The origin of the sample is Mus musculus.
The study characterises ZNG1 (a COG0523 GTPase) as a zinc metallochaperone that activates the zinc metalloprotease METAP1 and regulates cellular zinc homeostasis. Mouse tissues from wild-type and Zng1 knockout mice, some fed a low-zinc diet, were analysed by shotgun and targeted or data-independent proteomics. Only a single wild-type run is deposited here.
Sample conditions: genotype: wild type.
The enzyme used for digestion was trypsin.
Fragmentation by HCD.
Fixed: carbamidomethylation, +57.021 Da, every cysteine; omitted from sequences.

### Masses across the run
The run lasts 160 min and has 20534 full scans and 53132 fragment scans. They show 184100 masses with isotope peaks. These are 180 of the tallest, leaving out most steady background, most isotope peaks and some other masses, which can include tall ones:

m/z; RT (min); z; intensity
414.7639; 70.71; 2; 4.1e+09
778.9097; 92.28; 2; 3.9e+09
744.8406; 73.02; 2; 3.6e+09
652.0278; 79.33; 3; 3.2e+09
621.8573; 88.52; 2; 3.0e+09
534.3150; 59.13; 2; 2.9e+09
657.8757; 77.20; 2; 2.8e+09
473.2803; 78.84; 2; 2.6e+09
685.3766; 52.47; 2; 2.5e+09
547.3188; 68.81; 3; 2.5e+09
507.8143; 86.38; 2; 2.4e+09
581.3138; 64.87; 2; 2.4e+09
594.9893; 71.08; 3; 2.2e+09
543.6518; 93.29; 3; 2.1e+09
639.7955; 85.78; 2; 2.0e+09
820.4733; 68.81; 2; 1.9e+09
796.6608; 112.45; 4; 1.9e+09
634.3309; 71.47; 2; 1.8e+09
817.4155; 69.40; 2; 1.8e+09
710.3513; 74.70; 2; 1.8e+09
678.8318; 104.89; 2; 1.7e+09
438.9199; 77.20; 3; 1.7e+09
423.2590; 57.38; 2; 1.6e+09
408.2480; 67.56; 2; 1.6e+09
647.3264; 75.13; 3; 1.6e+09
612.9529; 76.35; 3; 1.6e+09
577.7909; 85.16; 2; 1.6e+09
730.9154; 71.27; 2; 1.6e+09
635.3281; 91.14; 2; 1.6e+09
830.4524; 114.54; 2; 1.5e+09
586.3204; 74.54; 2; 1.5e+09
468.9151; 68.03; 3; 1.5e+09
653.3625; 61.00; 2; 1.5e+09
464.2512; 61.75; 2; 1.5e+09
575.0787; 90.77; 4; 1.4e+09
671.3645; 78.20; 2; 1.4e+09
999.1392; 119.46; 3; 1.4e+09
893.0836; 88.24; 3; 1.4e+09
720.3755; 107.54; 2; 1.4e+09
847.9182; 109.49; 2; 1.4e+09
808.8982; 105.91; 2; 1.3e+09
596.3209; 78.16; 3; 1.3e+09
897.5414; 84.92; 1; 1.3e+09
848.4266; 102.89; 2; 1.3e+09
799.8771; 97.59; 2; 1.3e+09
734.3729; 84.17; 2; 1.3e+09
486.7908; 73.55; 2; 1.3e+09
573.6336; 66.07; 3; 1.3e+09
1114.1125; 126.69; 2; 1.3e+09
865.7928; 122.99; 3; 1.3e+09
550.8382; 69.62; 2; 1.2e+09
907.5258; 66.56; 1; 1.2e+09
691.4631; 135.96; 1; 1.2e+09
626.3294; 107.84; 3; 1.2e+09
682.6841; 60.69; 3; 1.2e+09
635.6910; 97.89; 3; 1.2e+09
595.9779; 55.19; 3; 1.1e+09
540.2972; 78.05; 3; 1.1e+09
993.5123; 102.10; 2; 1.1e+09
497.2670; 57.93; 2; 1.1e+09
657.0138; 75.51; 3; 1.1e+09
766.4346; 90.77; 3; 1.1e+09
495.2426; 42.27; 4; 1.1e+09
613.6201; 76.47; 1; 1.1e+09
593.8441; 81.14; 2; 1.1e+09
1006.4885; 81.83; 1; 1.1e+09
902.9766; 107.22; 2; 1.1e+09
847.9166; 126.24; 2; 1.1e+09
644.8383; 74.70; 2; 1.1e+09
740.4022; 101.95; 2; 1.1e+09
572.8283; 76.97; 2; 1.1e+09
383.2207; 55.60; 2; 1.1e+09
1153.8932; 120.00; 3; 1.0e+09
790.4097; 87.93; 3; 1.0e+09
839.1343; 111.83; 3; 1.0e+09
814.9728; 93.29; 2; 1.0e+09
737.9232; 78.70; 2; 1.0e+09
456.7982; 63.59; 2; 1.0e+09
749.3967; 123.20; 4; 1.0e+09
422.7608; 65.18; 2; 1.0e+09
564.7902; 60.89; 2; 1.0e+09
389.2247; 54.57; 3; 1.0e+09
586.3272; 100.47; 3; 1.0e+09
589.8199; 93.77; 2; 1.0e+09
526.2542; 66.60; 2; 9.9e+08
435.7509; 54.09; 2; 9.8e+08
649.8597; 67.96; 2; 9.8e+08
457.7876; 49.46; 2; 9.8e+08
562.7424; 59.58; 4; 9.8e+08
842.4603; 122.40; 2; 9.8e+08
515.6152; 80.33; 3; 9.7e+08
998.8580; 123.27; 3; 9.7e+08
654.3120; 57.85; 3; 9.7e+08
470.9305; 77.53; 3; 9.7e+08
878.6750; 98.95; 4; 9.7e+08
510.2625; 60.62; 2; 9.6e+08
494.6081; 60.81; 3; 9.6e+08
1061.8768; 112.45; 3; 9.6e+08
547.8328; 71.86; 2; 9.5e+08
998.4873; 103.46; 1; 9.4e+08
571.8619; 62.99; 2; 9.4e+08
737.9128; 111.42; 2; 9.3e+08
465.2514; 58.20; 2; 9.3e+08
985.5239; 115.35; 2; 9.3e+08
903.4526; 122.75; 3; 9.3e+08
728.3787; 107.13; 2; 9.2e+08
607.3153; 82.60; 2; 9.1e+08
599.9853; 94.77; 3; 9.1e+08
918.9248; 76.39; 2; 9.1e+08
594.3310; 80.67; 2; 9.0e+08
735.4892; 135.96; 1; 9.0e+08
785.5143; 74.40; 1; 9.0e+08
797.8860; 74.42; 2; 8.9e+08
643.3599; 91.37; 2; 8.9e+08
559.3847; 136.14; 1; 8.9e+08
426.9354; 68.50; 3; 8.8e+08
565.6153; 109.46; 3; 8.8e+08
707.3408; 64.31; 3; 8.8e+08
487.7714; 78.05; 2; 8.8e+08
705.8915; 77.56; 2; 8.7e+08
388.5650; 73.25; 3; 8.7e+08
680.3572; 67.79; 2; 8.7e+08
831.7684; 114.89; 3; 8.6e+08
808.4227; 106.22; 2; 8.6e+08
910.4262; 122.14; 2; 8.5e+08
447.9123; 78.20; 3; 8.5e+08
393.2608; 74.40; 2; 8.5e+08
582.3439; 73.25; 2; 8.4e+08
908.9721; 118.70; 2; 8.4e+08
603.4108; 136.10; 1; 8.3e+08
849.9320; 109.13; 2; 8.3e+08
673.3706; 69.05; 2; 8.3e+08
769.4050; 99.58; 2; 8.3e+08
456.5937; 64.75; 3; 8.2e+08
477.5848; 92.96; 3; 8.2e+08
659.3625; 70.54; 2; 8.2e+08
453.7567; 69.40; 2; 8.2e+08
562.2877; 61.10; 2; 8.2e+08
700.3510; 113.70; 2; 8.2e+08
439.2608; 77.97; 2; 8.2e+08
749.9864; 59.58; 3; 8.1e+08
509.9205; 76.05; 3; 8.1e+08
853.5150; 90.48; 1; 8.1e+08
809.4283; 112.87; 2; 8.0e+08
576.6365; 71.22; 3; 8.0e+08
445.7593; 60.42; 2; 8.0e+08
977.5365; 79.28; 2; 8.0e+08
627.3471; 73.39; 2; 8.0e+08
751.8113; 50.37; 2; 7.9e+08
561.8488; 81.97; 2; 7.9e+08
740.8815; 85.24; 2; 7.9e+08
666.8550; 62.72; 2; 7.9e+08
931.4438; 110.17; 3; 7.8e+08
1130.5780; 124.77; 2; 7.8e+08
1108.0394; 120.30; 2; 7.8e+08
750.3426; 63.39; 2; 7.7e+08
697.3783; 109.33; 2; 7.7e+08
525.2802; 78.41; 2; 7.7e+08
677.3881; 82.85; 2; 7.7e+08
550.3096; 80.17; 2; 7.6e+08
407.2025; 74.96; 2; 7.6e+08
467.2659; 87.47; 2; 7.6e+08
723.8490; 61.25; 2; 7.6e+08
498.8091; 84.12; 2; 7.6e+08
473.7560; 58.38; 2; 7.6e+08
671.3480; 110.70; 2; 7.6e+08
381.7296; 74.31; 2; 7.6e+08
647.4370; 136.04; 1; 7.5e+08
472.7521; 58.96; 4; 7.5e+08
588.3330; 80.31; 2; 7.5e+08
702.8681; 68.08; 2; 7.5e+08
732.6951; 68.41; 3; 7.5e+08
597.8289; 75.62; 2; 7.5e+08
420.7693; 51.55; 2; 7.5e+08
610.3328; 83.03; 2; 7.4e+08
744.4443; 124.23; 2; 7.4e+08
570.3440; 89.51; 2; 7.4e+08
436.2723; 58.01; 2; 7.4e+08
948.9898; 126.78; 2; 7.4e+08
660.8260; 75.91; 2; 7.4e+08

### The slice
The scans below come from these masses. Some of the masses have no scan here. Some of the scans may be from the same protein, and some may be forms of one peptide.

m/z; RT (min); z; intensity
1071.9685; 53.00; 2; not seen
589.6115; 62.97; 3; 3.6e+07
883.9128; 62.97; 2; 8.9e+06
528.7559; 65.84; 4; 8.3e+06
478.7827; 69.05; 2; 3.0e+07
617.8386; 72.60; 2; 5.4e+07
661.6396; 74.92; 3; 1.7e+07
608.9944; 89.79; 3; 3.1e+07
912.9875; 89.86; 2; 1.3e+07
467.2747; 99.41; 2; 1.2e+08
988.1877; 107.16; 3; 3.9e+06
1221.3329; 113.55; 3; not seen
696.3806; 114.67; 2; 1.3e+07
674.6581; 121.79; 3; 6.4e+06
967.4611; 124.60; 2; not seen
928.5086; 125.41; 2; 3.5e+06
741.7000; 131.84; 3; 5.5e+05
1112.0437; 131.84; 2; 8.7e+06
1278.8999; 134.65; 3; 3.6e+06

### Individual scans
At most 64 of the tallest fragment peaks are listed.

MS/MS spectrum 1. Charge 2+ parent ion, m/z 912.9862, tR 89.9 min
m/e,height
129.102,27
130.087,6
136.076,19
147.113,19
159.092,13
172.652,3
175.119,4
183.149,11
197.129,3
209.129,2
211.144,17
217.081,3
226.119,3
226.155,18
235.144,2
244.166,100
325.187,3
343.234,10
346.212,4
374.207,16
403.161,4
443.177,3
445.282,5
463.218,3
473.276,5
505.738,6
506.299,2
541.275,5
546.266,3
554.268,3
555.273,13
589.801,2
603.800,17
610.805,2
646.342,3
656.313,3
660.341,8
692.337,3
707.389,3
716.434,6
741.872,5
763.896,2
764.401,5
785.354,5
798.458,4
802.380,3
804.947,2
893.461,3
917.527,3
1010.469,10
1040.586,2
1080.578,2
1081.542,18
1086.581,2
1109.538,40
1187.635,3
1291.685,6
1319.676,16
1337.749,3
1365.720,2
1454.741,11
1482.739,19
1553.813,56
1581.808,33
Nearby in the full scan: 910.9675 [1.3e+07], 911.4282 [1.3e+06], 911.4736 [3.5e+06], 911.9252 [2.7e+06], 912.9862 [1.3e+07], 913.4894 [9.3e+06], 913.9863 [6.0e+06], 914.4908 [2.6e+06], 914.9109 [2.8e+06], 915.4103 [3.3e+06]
Fragment annotation:
* 129.102 = y1-18
* 130.087 = y1-17
* 136.076 = Imm-Y
* 147.113 = y1
* 159.092 = Imm-W
* 183.149 = int. PL-28
* 197.129 = int. VP
* 211.144 = int. PL
* 217.081 = b2
* 226.119 = int. PQ
* 226.155 = y2-18
* 244.166 = y2
* 325.187 = int. PQV
* 343.234 = y3
* 374.207 = int. PLY
* 403.161 = b3
* 473.276 = int. VPLY
* 505.738 = b8^2
* 506.299 = y4
* 546.266 = b9-18^2
* 555.273 = b9^2
* 603.800 = b10^2
* 656.313 = b5
* 660.341 = b11^2
* 716.434 = y6
* 741.872 = b12^2
* 785.354 = b6
* 804.947 = y13^2
* 1010.469 = b8
* 1081.542 = a9
* 1109.538 = b9
* 1291.685 = a11
* 1319.676 = b11
* 1454.741 = a12
* 1482.739 = b12
* 1553.813 = a13
* 1581.808 = b13
Candidate sequences:
1) SEWPREPQVPLYVPK	0.99
Source protein: Epidermal growth factor receptor kinase substrate 8-like protein 2 (Eps8l2, Q99K30)

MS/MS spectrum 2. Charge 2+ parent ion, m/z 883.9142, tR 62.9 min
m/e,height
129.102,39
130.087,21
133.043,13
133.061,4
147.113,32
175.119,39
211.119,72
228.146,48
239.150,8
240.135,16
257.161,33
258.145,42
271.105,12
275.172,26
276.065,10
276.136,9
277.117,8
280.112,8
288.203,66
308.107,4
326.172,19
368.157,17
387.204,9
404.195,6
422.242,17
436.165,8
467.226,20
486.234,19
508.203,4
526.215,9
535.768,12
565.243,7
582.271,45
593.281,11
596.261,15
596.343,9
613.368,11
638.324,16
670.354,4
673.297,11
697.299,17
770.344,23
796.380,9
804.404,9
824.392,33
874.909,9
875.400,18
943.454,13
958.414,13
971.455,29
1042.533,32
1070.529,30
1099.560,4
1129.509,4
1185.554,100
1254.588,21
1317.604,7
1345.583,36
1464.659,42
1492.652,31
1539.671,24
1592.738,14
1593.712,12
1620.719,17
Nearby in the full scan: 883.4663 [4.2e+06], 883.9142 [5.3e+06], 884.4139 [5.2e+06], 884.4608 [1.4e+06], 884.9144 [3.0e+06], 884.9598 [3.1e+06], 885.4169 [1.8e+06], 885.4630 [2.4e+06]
Fragment annotation:
* 129.102 = y1-18
* 130.087 = y1-17
* 133.043 = Imm-C(cam)
* 147.113 = y1
* 211.119 = b2-17
* 228.146 = b2
* 257.161 = y2-18
* 258.145 = y2-17
* 275.172 = y2
* 276.065 = int. DC
* 276.136 = int. FQ
* 277.117 = int. EF
* 280.112 = int. CF-28
* 308.107 = int. CF
* 422.242 = y3
* 436.165 = int. CFQ
* 486.234 = b9^2
* 535.768 = b10^2
* 582.271 = y4
* 593.281 = b11^2
* 638.324 = b6
* 673.297 = b12^2
* 697.299 = y5
* 770.344 = y13^2
* 824.392 = b8
* 874.909 = p-18^2
* 875.400 = p-17^2
* 971.455 = b9
* 1042.533 = a10
* 1070.529 = b10
* 1129.509 = y9
* 1185.554 = b11
* 1345.583 = b12
* 1464.659 = a13
* 1492.652 = b13
* 1539.671 = y13
* 1620.719 = b14
Candidate sequences:
1) ARPPSEGEFVDCFQK	0.99
Source protein: Epidermal growth factor receptor kinase substrate 8-like protein 2 (Eps8l2, Q99K30)

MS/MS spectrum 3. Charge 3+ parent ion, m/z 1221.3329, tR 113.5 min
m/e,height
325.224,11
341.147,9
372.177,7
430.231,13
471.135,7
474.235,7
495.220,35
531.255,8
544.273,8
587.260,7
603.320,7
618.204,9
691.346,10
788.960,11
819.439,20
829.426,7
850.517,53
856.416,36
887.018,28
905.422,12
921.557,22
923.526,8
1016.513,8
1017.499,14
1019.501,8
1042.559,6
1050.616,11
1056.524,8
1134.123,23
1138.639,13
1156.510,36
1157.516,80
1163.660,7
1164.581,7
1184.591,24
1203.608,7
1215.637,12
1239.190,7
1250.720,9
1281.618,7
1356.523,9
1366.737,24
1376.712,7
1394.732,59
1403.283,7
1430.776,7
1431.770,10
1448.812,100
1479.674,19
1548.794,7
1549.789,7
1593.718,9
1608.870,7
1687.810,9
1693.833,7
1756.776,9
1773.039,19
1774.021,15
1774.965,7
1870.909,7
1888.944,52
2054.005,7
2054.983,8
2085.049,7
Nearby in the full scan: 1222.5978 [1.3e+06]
Fragment annotation:
* 325.224 = int. PVK
* 341.147 = int. PAGD
* 495.220 = int. PGPAGD
* 531.255 = b5
* 788.960 = y15^2
* 850.517 = y8
* 856.416 = b8
* 887.018 = y17^2
* 921.557 = y9
* 1056.524 = b10
* 1134.123 = y23^2
* 1163.660 = y11
* 1184.591 = b12
* 1239.190 = y25^2
* 1250.720 = y12
* 1366.737 = a14
* 1376.712 = b14-18
* 1394.732 = b14
* 1403.283 = y29^2
* 1430.776 = y14-18
* 1431.770 = y14-17
* 1448.812 = y14
* 1548.794 = b16
* 1549.789 = b16 M+1
* 1773.039 = y17
* 1870.909 = b20-18
* 1888.944 = b20
* 2085.049 = b22
Candidate sequences:
1) ETSGRPLDSIGAPLPGPAGDPVKPTSLEAPPAPLLSR selected as M+1	0.90
Source protein: Patatin-like phospholipase domain-containing protein 6 (Pnpla6, Q3TRM4)

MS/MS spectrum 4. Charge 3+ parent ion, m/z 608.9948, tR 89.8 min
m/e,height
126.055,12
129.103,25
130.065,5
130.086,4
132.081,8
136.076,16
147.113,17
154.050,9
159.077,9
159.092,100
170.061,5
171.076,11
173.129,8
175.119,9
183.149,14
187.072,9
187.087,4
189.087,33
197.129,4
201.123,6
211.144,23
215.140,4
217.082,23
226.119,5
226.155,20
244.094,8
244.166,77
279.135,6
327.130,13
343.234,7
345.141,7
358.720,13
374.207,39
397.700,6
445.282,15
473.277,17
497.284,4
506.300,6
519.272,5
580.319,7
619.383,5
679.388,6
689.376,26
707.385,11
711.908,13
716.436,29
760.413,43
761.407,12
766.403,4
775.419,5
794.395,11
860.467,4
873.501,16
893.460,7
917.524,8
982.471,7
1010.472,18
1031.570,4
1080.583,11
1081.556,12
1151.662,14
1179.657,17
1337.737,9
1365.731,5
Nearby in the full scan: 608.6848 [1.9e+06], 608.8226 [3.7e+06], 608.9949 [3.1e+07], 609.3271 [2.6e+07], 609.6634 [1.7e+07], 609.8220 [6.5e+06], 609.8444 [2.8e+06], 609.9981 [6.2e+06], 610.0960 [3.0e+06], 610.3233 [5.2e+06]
Same neutral mass as scan 1, at another charge and at about the same time. The peaks in common include scan 1's b2, b8, y1, y2, y3, y4 and y6.
Fragment annotation:
* 129.103 = y1-18
* 130.086 = y1-17
* 136.076 = Imm-Y
* 147.113 = y1
* 159.092 = Imm-W
* 183.149 = int. PL-28
* 189.087 = a2
* 197.129 = int. VP
* 211.144 = int. PL
* 217.082 = b2
* 226.119 = int. PQ
* 226.155 = y2-18
* 244.166 = y2
* 343.234 = y3
* 358.720 = y6^2
* 374.207 = int. PLY
* 473.277 = int. VPLY
* 506.300 = y4
* 619.383 = y5
* 707.385 = int. PREPQV
* 711.908 = y12^2
* 716.436 = y6
* 860.467 = y14-18^2
* 982.471 = a8
* 1010.472 = b8
Candidate sequences:
1) SEWPREPQVPLYVPK	0.99
Source protein: Epidermal growth factor receptor kinase substrate 8-like protein 2 (Eps8l2, Q99K30)

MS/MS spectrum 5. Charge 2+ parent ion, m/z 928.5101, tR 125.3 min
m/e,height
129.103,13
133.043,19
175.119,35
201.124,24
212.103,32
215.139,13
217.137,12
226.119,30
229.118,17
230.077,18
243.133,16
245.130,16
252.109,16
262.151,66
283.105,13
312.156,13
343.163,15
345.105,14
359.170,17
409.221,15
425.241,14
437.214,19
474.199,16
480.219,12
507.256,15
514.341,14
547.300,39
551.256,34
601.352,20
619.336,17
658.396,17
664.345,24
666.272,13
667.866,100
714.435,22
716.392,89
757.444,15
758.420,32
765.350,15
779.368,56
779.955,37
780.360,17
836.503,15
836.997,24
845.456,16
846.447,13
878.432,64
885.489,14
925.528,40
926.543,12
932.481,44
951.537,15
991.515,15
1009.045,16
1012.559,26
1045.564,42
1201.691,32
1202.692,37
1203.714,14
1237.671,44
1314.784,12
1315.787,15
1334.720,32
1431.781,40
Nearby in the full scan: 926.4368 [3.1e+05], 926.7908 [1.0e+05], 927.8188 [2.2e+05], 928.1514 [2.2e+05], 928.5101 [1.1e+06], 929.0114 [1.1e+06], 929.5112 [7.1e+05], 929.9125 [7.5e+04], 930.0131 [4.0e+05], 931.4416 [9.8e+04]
Fragment annotation:
* 175.119 = y1
* 312.156 = b3
* 425.241 = b4
* 507.256 = int. PPPQS
* 547.300 = y4
* 667.866 = y12^2
* 757.444 = y6
* 925.528 = y8
* 1012.559 = y9
* 1237.671 = y11
* 1334.720 = y12
* 1431.781 = y13
Candidate sequences:
1) (pyro)-QSILPPPQSPAPIPFQR	0.99
Source protein: Epidermal growth factor receptor kinase substrate 8-like protein 2 (Eps8l2, Q99K30)

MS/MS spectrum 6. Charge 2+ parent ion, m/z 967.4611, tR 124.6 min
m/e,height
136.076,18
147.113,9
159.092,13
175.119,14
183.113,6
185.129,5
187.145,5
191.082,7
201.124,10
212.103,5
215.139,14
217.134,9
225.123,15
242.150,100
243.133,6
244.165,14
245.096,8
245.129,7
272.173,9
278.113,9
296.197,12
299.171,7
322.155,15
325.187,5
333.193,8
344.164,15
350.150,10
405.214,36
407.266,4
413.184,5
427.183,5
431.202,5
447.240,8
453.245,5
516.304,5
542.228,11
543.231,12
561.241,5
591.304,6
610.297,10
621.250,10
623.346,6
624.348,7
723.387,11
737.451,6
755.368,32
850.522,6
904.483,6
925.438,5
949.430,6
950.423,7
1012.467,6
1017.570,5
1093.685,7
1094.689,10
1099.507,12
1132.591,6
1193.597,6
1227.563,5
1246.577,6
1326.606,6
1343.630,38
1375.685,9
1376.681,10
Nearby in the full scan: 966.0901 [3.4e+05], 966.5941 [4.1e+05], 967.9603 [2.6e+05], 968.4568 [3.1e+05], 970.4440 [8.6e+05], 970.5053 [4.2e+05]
Fragment annotation:
* 136.076 = Imm-Y
* 147.113 = y1
* 159.092 = Imm-W
* 217.134 = int. PF-28
* 225.123 = b2-17
* 242.150 = b2
* 245.129 = int. PF
* 278.113 = int. YN
* 322.155 = int. YW-28
* 333.193 = y2
* 350.150 = int. YW
* 405.214 = b3
* 447.240 = y3
* 610.297 = y4
* 621.250 = int. PFSSSD
* 723.387 = y5
* 925.438 = y7
* 1012.467 = y8
* 1099.507 = y9
* 1246.577 = y10
* 1326.606 = y11-17
* 1343.630 = y11
Candidate sequences:
1) LQYWPFSSSDLYNWK	0.99
Source protein: Gag-Pol polyprotein (gag-pro-pol, G4V4Z1)

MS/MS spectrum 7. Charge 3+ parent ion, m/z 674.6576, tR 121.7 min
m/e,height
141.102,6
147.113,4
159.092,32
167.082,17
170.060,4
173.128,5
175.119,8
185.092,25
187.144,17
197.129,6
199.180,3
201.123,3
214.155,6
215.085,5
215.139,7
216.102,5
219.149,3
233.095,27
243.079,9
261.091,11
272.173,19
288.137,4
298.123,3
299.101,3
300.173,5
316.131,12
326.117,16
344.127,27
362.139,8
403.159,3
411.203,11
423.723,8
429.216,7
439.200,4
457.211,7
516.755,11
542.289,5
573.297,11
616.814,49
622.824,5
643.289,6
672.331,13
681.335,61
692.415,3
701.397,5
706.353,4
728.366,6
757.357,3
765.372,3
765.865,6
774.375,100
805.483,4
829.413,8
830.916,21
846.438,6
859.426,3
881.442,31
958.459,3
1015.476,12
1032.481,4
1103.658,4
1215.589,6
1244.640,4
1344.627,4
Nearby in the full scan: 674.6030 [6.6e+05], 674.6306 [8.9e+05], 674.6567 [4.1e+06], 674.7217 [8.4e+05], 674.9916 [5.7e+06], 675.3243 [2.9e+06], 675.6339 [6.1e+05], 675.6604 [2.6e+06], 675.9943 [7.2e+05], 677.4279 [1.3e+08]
Fragment annotation:
* 159.092 = Imm-W
* 173.128 = int. SL-28
* 175.119 = y1
* 187.144 = int. TL-28
* 197.129 = int. TL-18
* 201.123 = int. SL
* 215.139 = int. TL
* 233.095 = a2
* 243.079 = b2-18
* 261.091 = b2
* 272.173 = y2
* 288.137 = int. TW
* 300.173 = int. LW
* 316.131 = int. WE
* 344.127 = b3-18
* 362.139 = b3
* 403.159 = int. WES
* 411.203 = int. LWE-18
* 423.723 = y6^2
* 429.216 = int. LWE
* 457.211 = b4-18
* 516.755 = y8^2
* 542.289 = y4-17
* 573.297 = y9^2
* 616.814 = y10^2
* 643.289 = b5-18
* 672.331 = y11-18^2
* 681.335 = y11^2
* 728.366 = y5-17
* 765.372 = y12-18^2
* 765.865 = y12-17^2
* 774.375 = y12^2
* 829.413 = y6-17
* 830.916 = y13^2
* 846.438 = y6
* 881.442 = y14^2
* 958.459 = y7-17
* 1015.476 = y8-17
* 1215.589 = y10-17
* 1344.627 = y11-17
Candidate sequences:
1) EMTLWESLGETWMRPR	0.99
Source protein: Epidermal growth factor receptor kinase substrate 8-like protein 2 (Eps8l2, Q99K30)

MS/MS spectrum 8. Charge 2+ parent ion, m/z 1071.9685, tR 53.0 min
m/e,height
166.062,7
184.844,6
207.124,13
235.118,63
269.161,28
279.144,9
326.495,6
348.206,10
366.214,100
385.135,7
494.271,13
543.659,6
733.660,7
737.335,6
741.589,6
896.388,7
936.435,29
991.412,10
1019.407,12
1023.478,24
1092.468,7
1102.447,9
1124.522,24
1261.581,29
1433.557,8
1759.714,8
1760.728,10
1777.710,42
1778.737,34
Fragment annotation:
* 207.124 = int. PH-28
* 235.118 = int. PH
* 269.161 = y2
* 348.206 = y3-18
* 366.214 = y3
* 385.135 = b4-18
* 494.271 = y5
* 936.435 = y9
* 991.412 = a9
* 1019.407 = b9
* 1023.478 = y10
* 1102.447 = b10-18
* 1124.522 = y11
* 1261.581 = y12
* 1759.714 = b17-18
* 1760.728 = b17-18 M+1
* 1777.710 = b17
Candidate sequences:
1) AEDSYTSQHTSPESEGAPHL	0.90
Source protein: Epidermal growth factor receptor kinase substrate 8-like protein 2 (Eps8l2, Q99K30)

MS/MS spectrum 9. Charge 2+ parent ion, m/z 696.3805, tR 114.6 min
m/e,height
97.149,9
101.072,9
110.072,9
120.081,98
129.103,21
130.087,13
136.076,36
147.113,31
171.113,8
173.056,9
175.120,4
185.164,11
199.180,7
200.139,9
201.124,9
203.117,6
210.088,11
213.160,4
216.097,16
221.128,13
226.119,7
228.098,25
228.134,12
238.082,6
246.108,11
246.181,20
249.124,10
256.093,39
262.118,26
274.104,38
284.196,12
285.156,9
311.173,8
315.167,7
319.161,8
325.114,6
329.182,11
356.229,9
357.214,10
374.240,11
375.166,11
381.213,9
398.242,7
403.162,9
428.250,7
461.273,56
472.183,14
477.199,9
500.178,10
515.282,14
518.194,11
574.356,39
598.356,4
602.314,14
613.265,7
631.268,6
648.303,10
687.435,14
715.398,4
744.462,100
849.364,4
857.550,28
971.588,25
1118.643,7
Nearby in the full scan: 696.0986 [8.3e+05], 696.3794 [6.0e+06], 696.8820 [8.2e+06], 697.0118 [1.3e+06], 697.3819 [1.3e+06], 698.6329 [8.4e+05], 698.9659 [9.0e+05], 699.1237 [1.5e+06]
Fragment annotation:
* 101.072 = Imm-Q
* 120.081 = Imm-F
* 129.103 = y1-18
* 130.087 = y1-17
* 147.113 = y1
* 171.113 = int. LG
* 173.056 = b2
* 200.139 = int. NL-28
* 201.124 = int. IS
* 216.097 = int. SQ
* 221.128 = int. TF-28
* 228.134 = int. NL
* 246.108 = a3
* 246.181 = y2
* 249.124 = int. TF
* 256.093 = b3-18
* 262.118 = int. FN
* 274.104 = b3
* 284.196 = int. LGI
* 285.156 = int. NLG
* 311.173 = int. ISQ-18
* 315.167 = int. SQV
* 329.182 = int. ISQ
* 356.229 = y3-18
* 357.214 = y3-17
* 374.240 = y3
* 398.242 = int. NLGI
* 403.162 = b4-18
* 428.250 = int. ISQV
* 461.273 = y4
* 518.194 = b5-17
* 574.356 = y5
* 631.268 = b6-17
* 648.303 = b6
* 687.435 = y6
* 744.462 = y7
* 857.550 = y8
* 971.588 = y9
Candidate sequences:
1) DGTFNLGIISQVK	0.99
Source protein: Gag-Pol polyprotein (gag-pro-pol, G4V4Z1)

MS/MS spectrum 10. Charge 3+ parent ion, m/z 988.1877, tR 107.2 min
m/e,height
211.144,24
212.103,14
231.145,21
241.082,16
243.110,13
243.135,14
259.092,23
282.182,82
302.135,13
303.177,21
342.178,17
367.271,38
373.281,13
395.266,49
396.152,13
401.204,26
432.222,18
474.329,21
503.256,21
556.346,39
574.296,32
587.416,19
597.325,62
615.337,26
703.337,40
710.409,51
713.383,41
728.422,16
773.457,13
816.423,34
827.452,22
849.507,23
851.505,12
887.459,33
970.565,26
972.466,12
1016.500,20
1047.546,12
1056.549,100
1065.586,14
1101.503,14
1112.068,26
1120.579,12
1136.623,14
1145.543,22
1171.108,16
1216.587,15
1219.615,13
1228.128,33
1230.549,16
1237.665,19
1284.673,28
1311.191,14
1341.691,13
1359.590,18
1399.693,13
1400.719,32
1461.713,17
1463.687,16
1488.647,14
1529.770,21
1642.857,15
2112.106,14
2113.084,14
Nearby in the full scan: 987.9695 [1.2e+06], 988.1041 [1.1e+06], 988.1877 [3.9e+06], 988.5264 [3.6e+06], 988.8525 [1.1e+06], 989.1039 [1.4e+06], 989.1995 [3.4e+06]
Fragment annotation:
* 342.178 = b4
* 713.383 = y7
* 1056.549 = y10
* 1311.191 = y25^2
* 1399.693 = b28-18^2
Candidate sequences:
1) VGGQPVTFLVDTGAQHSVLTQNPGPLSDK	0.60
Source protein: Gag-Pol polyprotein (gag-pro-pol, G4V4Z1), if the peptide is right

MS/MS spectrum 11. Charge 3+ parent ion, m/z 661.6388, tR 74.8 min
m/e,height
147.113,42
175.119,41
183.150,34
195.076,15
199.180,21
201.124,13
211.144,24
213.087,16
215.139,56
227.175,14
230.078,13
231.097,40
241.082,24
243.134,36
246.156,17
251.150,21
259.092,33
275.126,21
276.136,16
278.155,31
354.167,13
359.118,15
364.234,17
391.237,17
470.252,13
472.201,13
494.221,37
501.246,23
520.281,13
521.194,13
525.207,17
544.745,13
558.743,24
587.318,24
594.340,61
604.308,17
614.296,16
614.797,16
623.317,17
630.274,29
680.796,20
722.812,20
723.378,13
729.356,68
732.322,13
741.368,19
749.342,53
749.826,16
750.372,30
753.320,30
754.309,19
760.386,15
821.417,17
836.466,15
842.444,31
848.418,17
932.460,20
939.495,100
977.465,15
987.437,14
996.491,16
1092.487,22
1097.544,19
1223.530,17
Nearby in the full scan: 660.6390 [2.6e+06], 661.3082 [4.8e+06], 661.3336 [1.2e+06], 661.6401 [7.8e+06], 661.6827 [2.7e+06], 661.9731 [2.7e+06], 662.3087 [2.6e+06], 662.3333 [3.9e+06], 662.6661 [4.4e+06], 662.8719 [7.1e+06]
Fragment annotation:
* 147.113 = y1
* 231.097 = a2
* 241.082 = b2-18
* 259.092 = b2
* 278.155 = y2
* 354.167 = b3-18
* 359.118 = int. NDE
* 364.234 = int. LIH
* 391.237 = y3
* 472.201 = int. NDEL
* 494.221 = b8-18^2
* 520.281 = y4
* 521.194 = int. HHMD
* 558.743 = b9-18^2
* 604.308 = b5-18
* 680.796 = y11^2
* 722.812 = b12-18^2
* 732.322 = y6-17
* 741.368 = b6-18
* 749.342 = y6
* 848.418 = y7
* 977.465 = y8
* 987.437 = b8-18
* 1092.487 = y9
* 1223.530 = y10
Candidate sequences:
1) EELIHHMDEVNDELMK selected as M+1	0.99
Source protein: Epidermal growth factor receptor kinase substrate 8-like protein 2 (Eps8l2, Q99K30)

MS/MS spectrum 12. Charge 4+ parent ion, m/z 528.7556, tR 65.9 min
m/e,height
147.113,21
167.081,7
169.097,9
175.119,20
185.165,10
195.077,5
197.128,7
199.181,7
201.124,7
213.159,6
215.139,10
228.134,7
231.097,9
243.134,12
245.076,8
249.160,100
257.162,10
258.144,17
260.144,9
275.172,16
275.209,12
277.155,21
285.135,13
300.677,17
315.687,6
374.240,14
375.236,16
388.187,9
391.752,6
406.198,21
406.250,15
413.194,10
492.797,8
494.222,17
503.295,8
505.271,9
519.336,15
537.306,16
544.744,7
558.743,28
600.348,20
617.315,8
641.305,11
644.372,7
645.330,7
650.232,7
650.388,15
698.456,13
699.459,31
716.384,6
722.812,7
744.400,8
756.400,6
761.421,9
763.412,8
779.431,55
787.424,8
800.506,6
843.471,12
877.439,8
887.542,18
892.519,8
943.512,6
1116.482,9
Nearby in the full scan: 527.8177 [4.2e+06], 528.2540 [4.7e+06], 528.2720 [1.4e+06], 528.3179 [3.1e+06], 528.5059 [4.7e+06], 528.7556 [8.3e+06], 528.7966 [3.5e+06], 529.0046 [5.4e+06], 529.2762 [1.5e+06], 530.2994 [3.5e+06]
Fragment annotation:
* 147.113 = y1
* 231.097 = a2
* 275.209 = y2
* 315.687 = y5-18^2
* 406.250 = y3
* 494.222 = b8-18^2
* 519.336 = y4
* 558.743 = b9-18^2
* 722.812 = b12-18^2
* 763.412 = y6
* 877.439 = y7
* 1116.482 = b9-18
Candidate sequences:
1) EELIHHMDEVNDELMKK selected as M+2	0.90
Source protein: Epidermal growth factor receptor kinase substrate 8-like protein 2 (Eps8l2, Q99K30)

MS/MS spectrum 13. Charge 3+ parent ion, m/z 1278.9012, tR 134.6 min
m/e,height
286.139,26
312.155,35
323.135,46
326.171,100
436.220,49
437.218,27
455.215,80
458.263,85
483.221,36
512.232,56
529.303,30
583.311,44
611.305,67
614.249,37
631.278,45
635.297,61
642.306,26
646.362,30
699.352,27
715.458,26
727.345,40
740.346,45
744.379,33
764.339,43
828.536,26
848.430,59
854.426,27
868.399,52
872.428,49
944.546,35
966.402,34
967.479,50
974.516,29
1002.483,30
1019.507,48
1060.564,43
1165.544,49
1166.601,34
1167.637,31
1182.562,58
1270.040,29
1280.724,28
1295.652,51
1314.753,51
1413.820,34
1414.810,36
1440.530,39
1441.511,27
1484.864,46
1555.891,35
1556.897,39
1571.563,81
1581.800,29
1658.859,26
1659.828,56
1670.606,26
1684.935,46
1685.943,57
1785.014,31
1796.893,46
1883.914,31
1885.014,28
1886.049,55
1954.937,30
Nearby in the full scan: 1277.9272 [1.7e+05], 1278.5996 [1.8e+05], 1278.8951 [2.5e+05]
Fragment annotation:
* 286.139 = int. VEG
* 326.171 = int. PEV
* 455.215 = int. PEVE
* 483.221 = b5-17
* 512.232 = int. PEVEG
* 611.305 = int. PEVEGV
* 614.249 = b6-17
* 631.278 = b6
* 635.297 = y6
* 727.345 = b7-17
* 744.379 = b7
* 764.339 = y7
* 854.426 = b8-18
* 872.428 = b8
* 966.402 = y9
* 1002.483 = b9-17
* 1019.507 = b9
* 1165.544 = b10-17
* 1182.562 = b10
* 1295.652 = b11
* 1440.530 = y13
* 1571.563 = y14
* 1670.606 = y15
Candidate sequences:
1) SGIQNMLQFYIPEVEGVEQVMDDDESDEKEANSS selected as M+2	0.90
Source protein: NFU1 iron-sulfur cluster scaffold homolog, mitochondrial (Nfu1, Q9QZ23)

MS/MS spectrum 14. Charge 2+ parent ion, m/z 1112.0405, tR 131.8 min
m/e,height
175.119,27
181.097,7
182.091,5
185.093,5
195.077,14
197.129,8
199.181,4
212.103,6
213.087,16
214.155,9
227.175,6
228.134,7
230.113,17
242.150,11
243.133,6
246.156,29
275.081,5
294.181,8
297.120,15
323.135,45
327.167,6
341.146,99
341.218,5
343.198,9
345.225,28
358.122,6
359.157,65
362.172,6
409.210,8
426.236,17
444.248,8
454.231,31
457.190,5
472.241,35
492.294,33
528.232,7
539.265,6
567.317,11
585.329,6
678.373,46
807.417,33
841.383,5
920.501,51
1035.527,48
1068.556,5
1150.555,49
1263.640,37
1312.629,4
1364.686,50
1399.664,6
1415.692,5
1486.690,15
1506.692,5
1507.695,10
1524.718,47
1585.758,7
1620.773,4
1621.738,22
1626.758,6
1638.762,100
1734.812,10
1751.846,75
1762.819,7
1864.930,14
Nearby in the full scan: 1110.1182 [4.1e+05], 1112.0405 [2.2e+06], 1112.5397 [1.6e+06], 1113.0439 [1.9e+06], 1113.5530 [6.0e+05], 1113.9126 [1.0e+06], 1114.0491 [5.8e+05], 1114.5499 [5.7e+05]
Fragment annotation:
* 175.119 = y1
* 199.181 = int. IL-28
* 212.103 = int. TQ-18
* 213.087 = b2-18
* 214.155 = int. QI-28
* 227.175 = int. IL
* 228.134 = int. LN
* 230.113 = int. TQ
* 242.150 = int. QI
* 243.133 = int. IE
* 246.156 = y2
* 275.081 = int. NC
* 341.146 = b3-18
* 341.218 = int. ILN
* 343.198 = int. TQI
* 345.225 = y3
* 359.157 = b3
* 444.248 = a4
* 454.231 = b4-18
* 472.241 = b4
* 492.294 = y4
* 567.317 = b5-18
* 585.329 = b5
* 678.373 = y5
* 807.417 = y6
* 841.383 = b7-18
* 920.501 = y7
* 1035.527 = y8
* 1150.555 = y9
* 1263.640 = y10
* 1364.686 = y11
* 1507.695 = y12-17
* 1524.718 = y12
* 1621.738 = y13-17
* 1638.762 = y13
* 1734.812 = y14-17
* 1751.846 = y14
* 1864.930 = y15
Candidate sequences:
1) ETQILNCTLDDIEWFVAR	0.99
Source protein: Epidermal growth factor receptor kinase substrate 8-like protein 2 (Eps8l2, Q99K30)

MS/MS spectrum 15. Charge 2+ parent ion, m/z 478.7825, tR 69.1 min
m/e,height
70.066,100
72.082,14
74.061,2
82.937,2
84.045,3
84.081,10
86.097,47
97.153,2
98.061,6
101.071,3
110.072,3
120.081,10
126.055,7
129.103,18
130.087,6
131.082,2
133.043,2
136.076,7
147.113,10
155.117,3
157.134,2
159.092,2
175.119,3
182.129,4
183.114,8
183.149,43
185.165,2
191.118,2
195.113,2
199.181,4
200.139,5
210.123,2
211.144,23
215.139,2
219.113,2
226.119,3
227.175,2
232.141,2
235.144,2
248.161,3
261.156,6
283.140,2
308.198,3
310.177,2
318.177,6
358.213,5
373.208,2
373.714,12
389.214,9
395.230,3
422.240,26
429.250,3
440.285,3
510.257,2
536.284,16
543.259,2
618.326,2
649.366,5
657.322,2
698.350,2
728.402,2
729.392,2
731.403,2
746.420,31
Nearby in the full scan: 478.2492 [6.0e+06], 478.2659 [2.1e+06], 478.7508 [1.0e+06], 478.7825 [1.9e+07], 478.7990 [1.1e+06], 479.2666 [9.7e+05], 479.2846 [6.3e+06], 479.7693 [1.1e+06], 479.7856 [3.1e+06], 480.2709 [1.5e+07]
Fragment annotation:
* 70.066 = Imm-P
* 84.081 = Imm-K-17
* 86.097 = Imm-L/I
* 120.081 = Imm-F
* 129.103 = y1-18
* 130.087 = y1-17
* 147.113 = y1
* 183.149 = a2
* 191.118 = int. FA-28
* 195.113 = y4^2
* 211.144 = b2
* 219.113 = int. FA
* 261.156 = y2
* 308.198 = b3
* 318.177 = y3
* 358.213 = int. PIF
* 373.714 = y7^2
* 389.214 = y4
* 422.240 = y8^2
* 429.250 = int. PIFA
* 536.284 = y5
* 649.366 = y6
* 729.392 = y7-17
* 746.420 = y7
Candidate sequences:
1) LPPIFAGNK	0.99
Source protein: Epidermal growth factor receptor kinase substrate 8-like protein 2 (Eps8l2, Q99K30)

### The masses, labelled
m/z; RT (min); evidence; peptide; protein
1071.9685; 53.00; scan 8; AEDSYTSQHTSPESEGAPHL; Eps8l2
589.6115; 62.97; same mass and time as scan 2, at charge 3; ARPPSEGEFVDCFQK; Eps8l2
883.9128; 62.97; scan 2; ARPPSEGEFVDCFQK; Eps8l2
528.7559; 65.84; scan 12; EELIHHMDEVNDELMKK selected as M+2; Eps8l2
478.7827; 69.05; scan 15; LPPIFAGNK; Eps8l2
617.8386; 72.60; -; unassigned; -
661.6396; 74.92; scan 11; EELIHHMDEVNDELMK selected as M+1; Eps8l2
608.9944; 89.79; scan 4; SEWPREPQVPLYVPK; Eps8l2
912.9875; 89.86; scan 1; SEWPREPQVPLYVPK; Eps8l2
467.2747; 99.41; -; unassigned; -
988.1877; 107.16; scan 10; VGGQPVTFLVDTGAQHSVLTQNPGPLSDK (uncertain); gag-pro-pol, if the peptide is right
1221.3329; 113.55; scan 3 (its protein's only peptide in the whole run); ETSGRPLDSIGAPLPGPAGDPVKPTSLEAPPAPLLSR selected as M+1; Pnpla6 (rests on one peptide)
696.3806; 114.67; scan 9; DGTFNLGIISQVK; gag-pro-pol
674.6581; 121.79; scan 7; EMTLWESLGETWMRPR; Eps8l2
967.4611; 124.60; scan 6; LQYWPFSSSDLYNWK; gag-pro-pol
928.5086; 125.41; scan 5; (pyro)-QSILPPPQSPAPIPFQR; Eps8l2
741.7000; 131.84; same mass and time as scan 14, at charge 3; ETQILNCTLDDIEWFVAR; Eps8l2
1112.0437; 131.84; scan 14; ETQILNCTLDDIEWFVAR; Eps8l2
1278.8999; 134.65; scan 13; SGIQNMLQFYIPEVEGVEQVMDDDESDEKEANSS selected as M+2; Nfu1

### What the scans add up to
- Scans 1, 2, 4, 5, 7, 8, 11, 12, 14 and 15: 9 peptides of Epidermal growth factor receptor kinase substrate 8-like protein 2 (Eps8l2, Q99K30). These scans cover residues 196-212, 258-275, 309-323, 391-421, 578-603 and 710-729 of its 729 residues.
- Scans 6 and 9: 2 peptides of Gag-Pol polyprotein (gag-pro-pol, G4V4Z1). These scans cover residues 53-65 and 223-237 of its 1737 residues. Scan 10 may belong here too.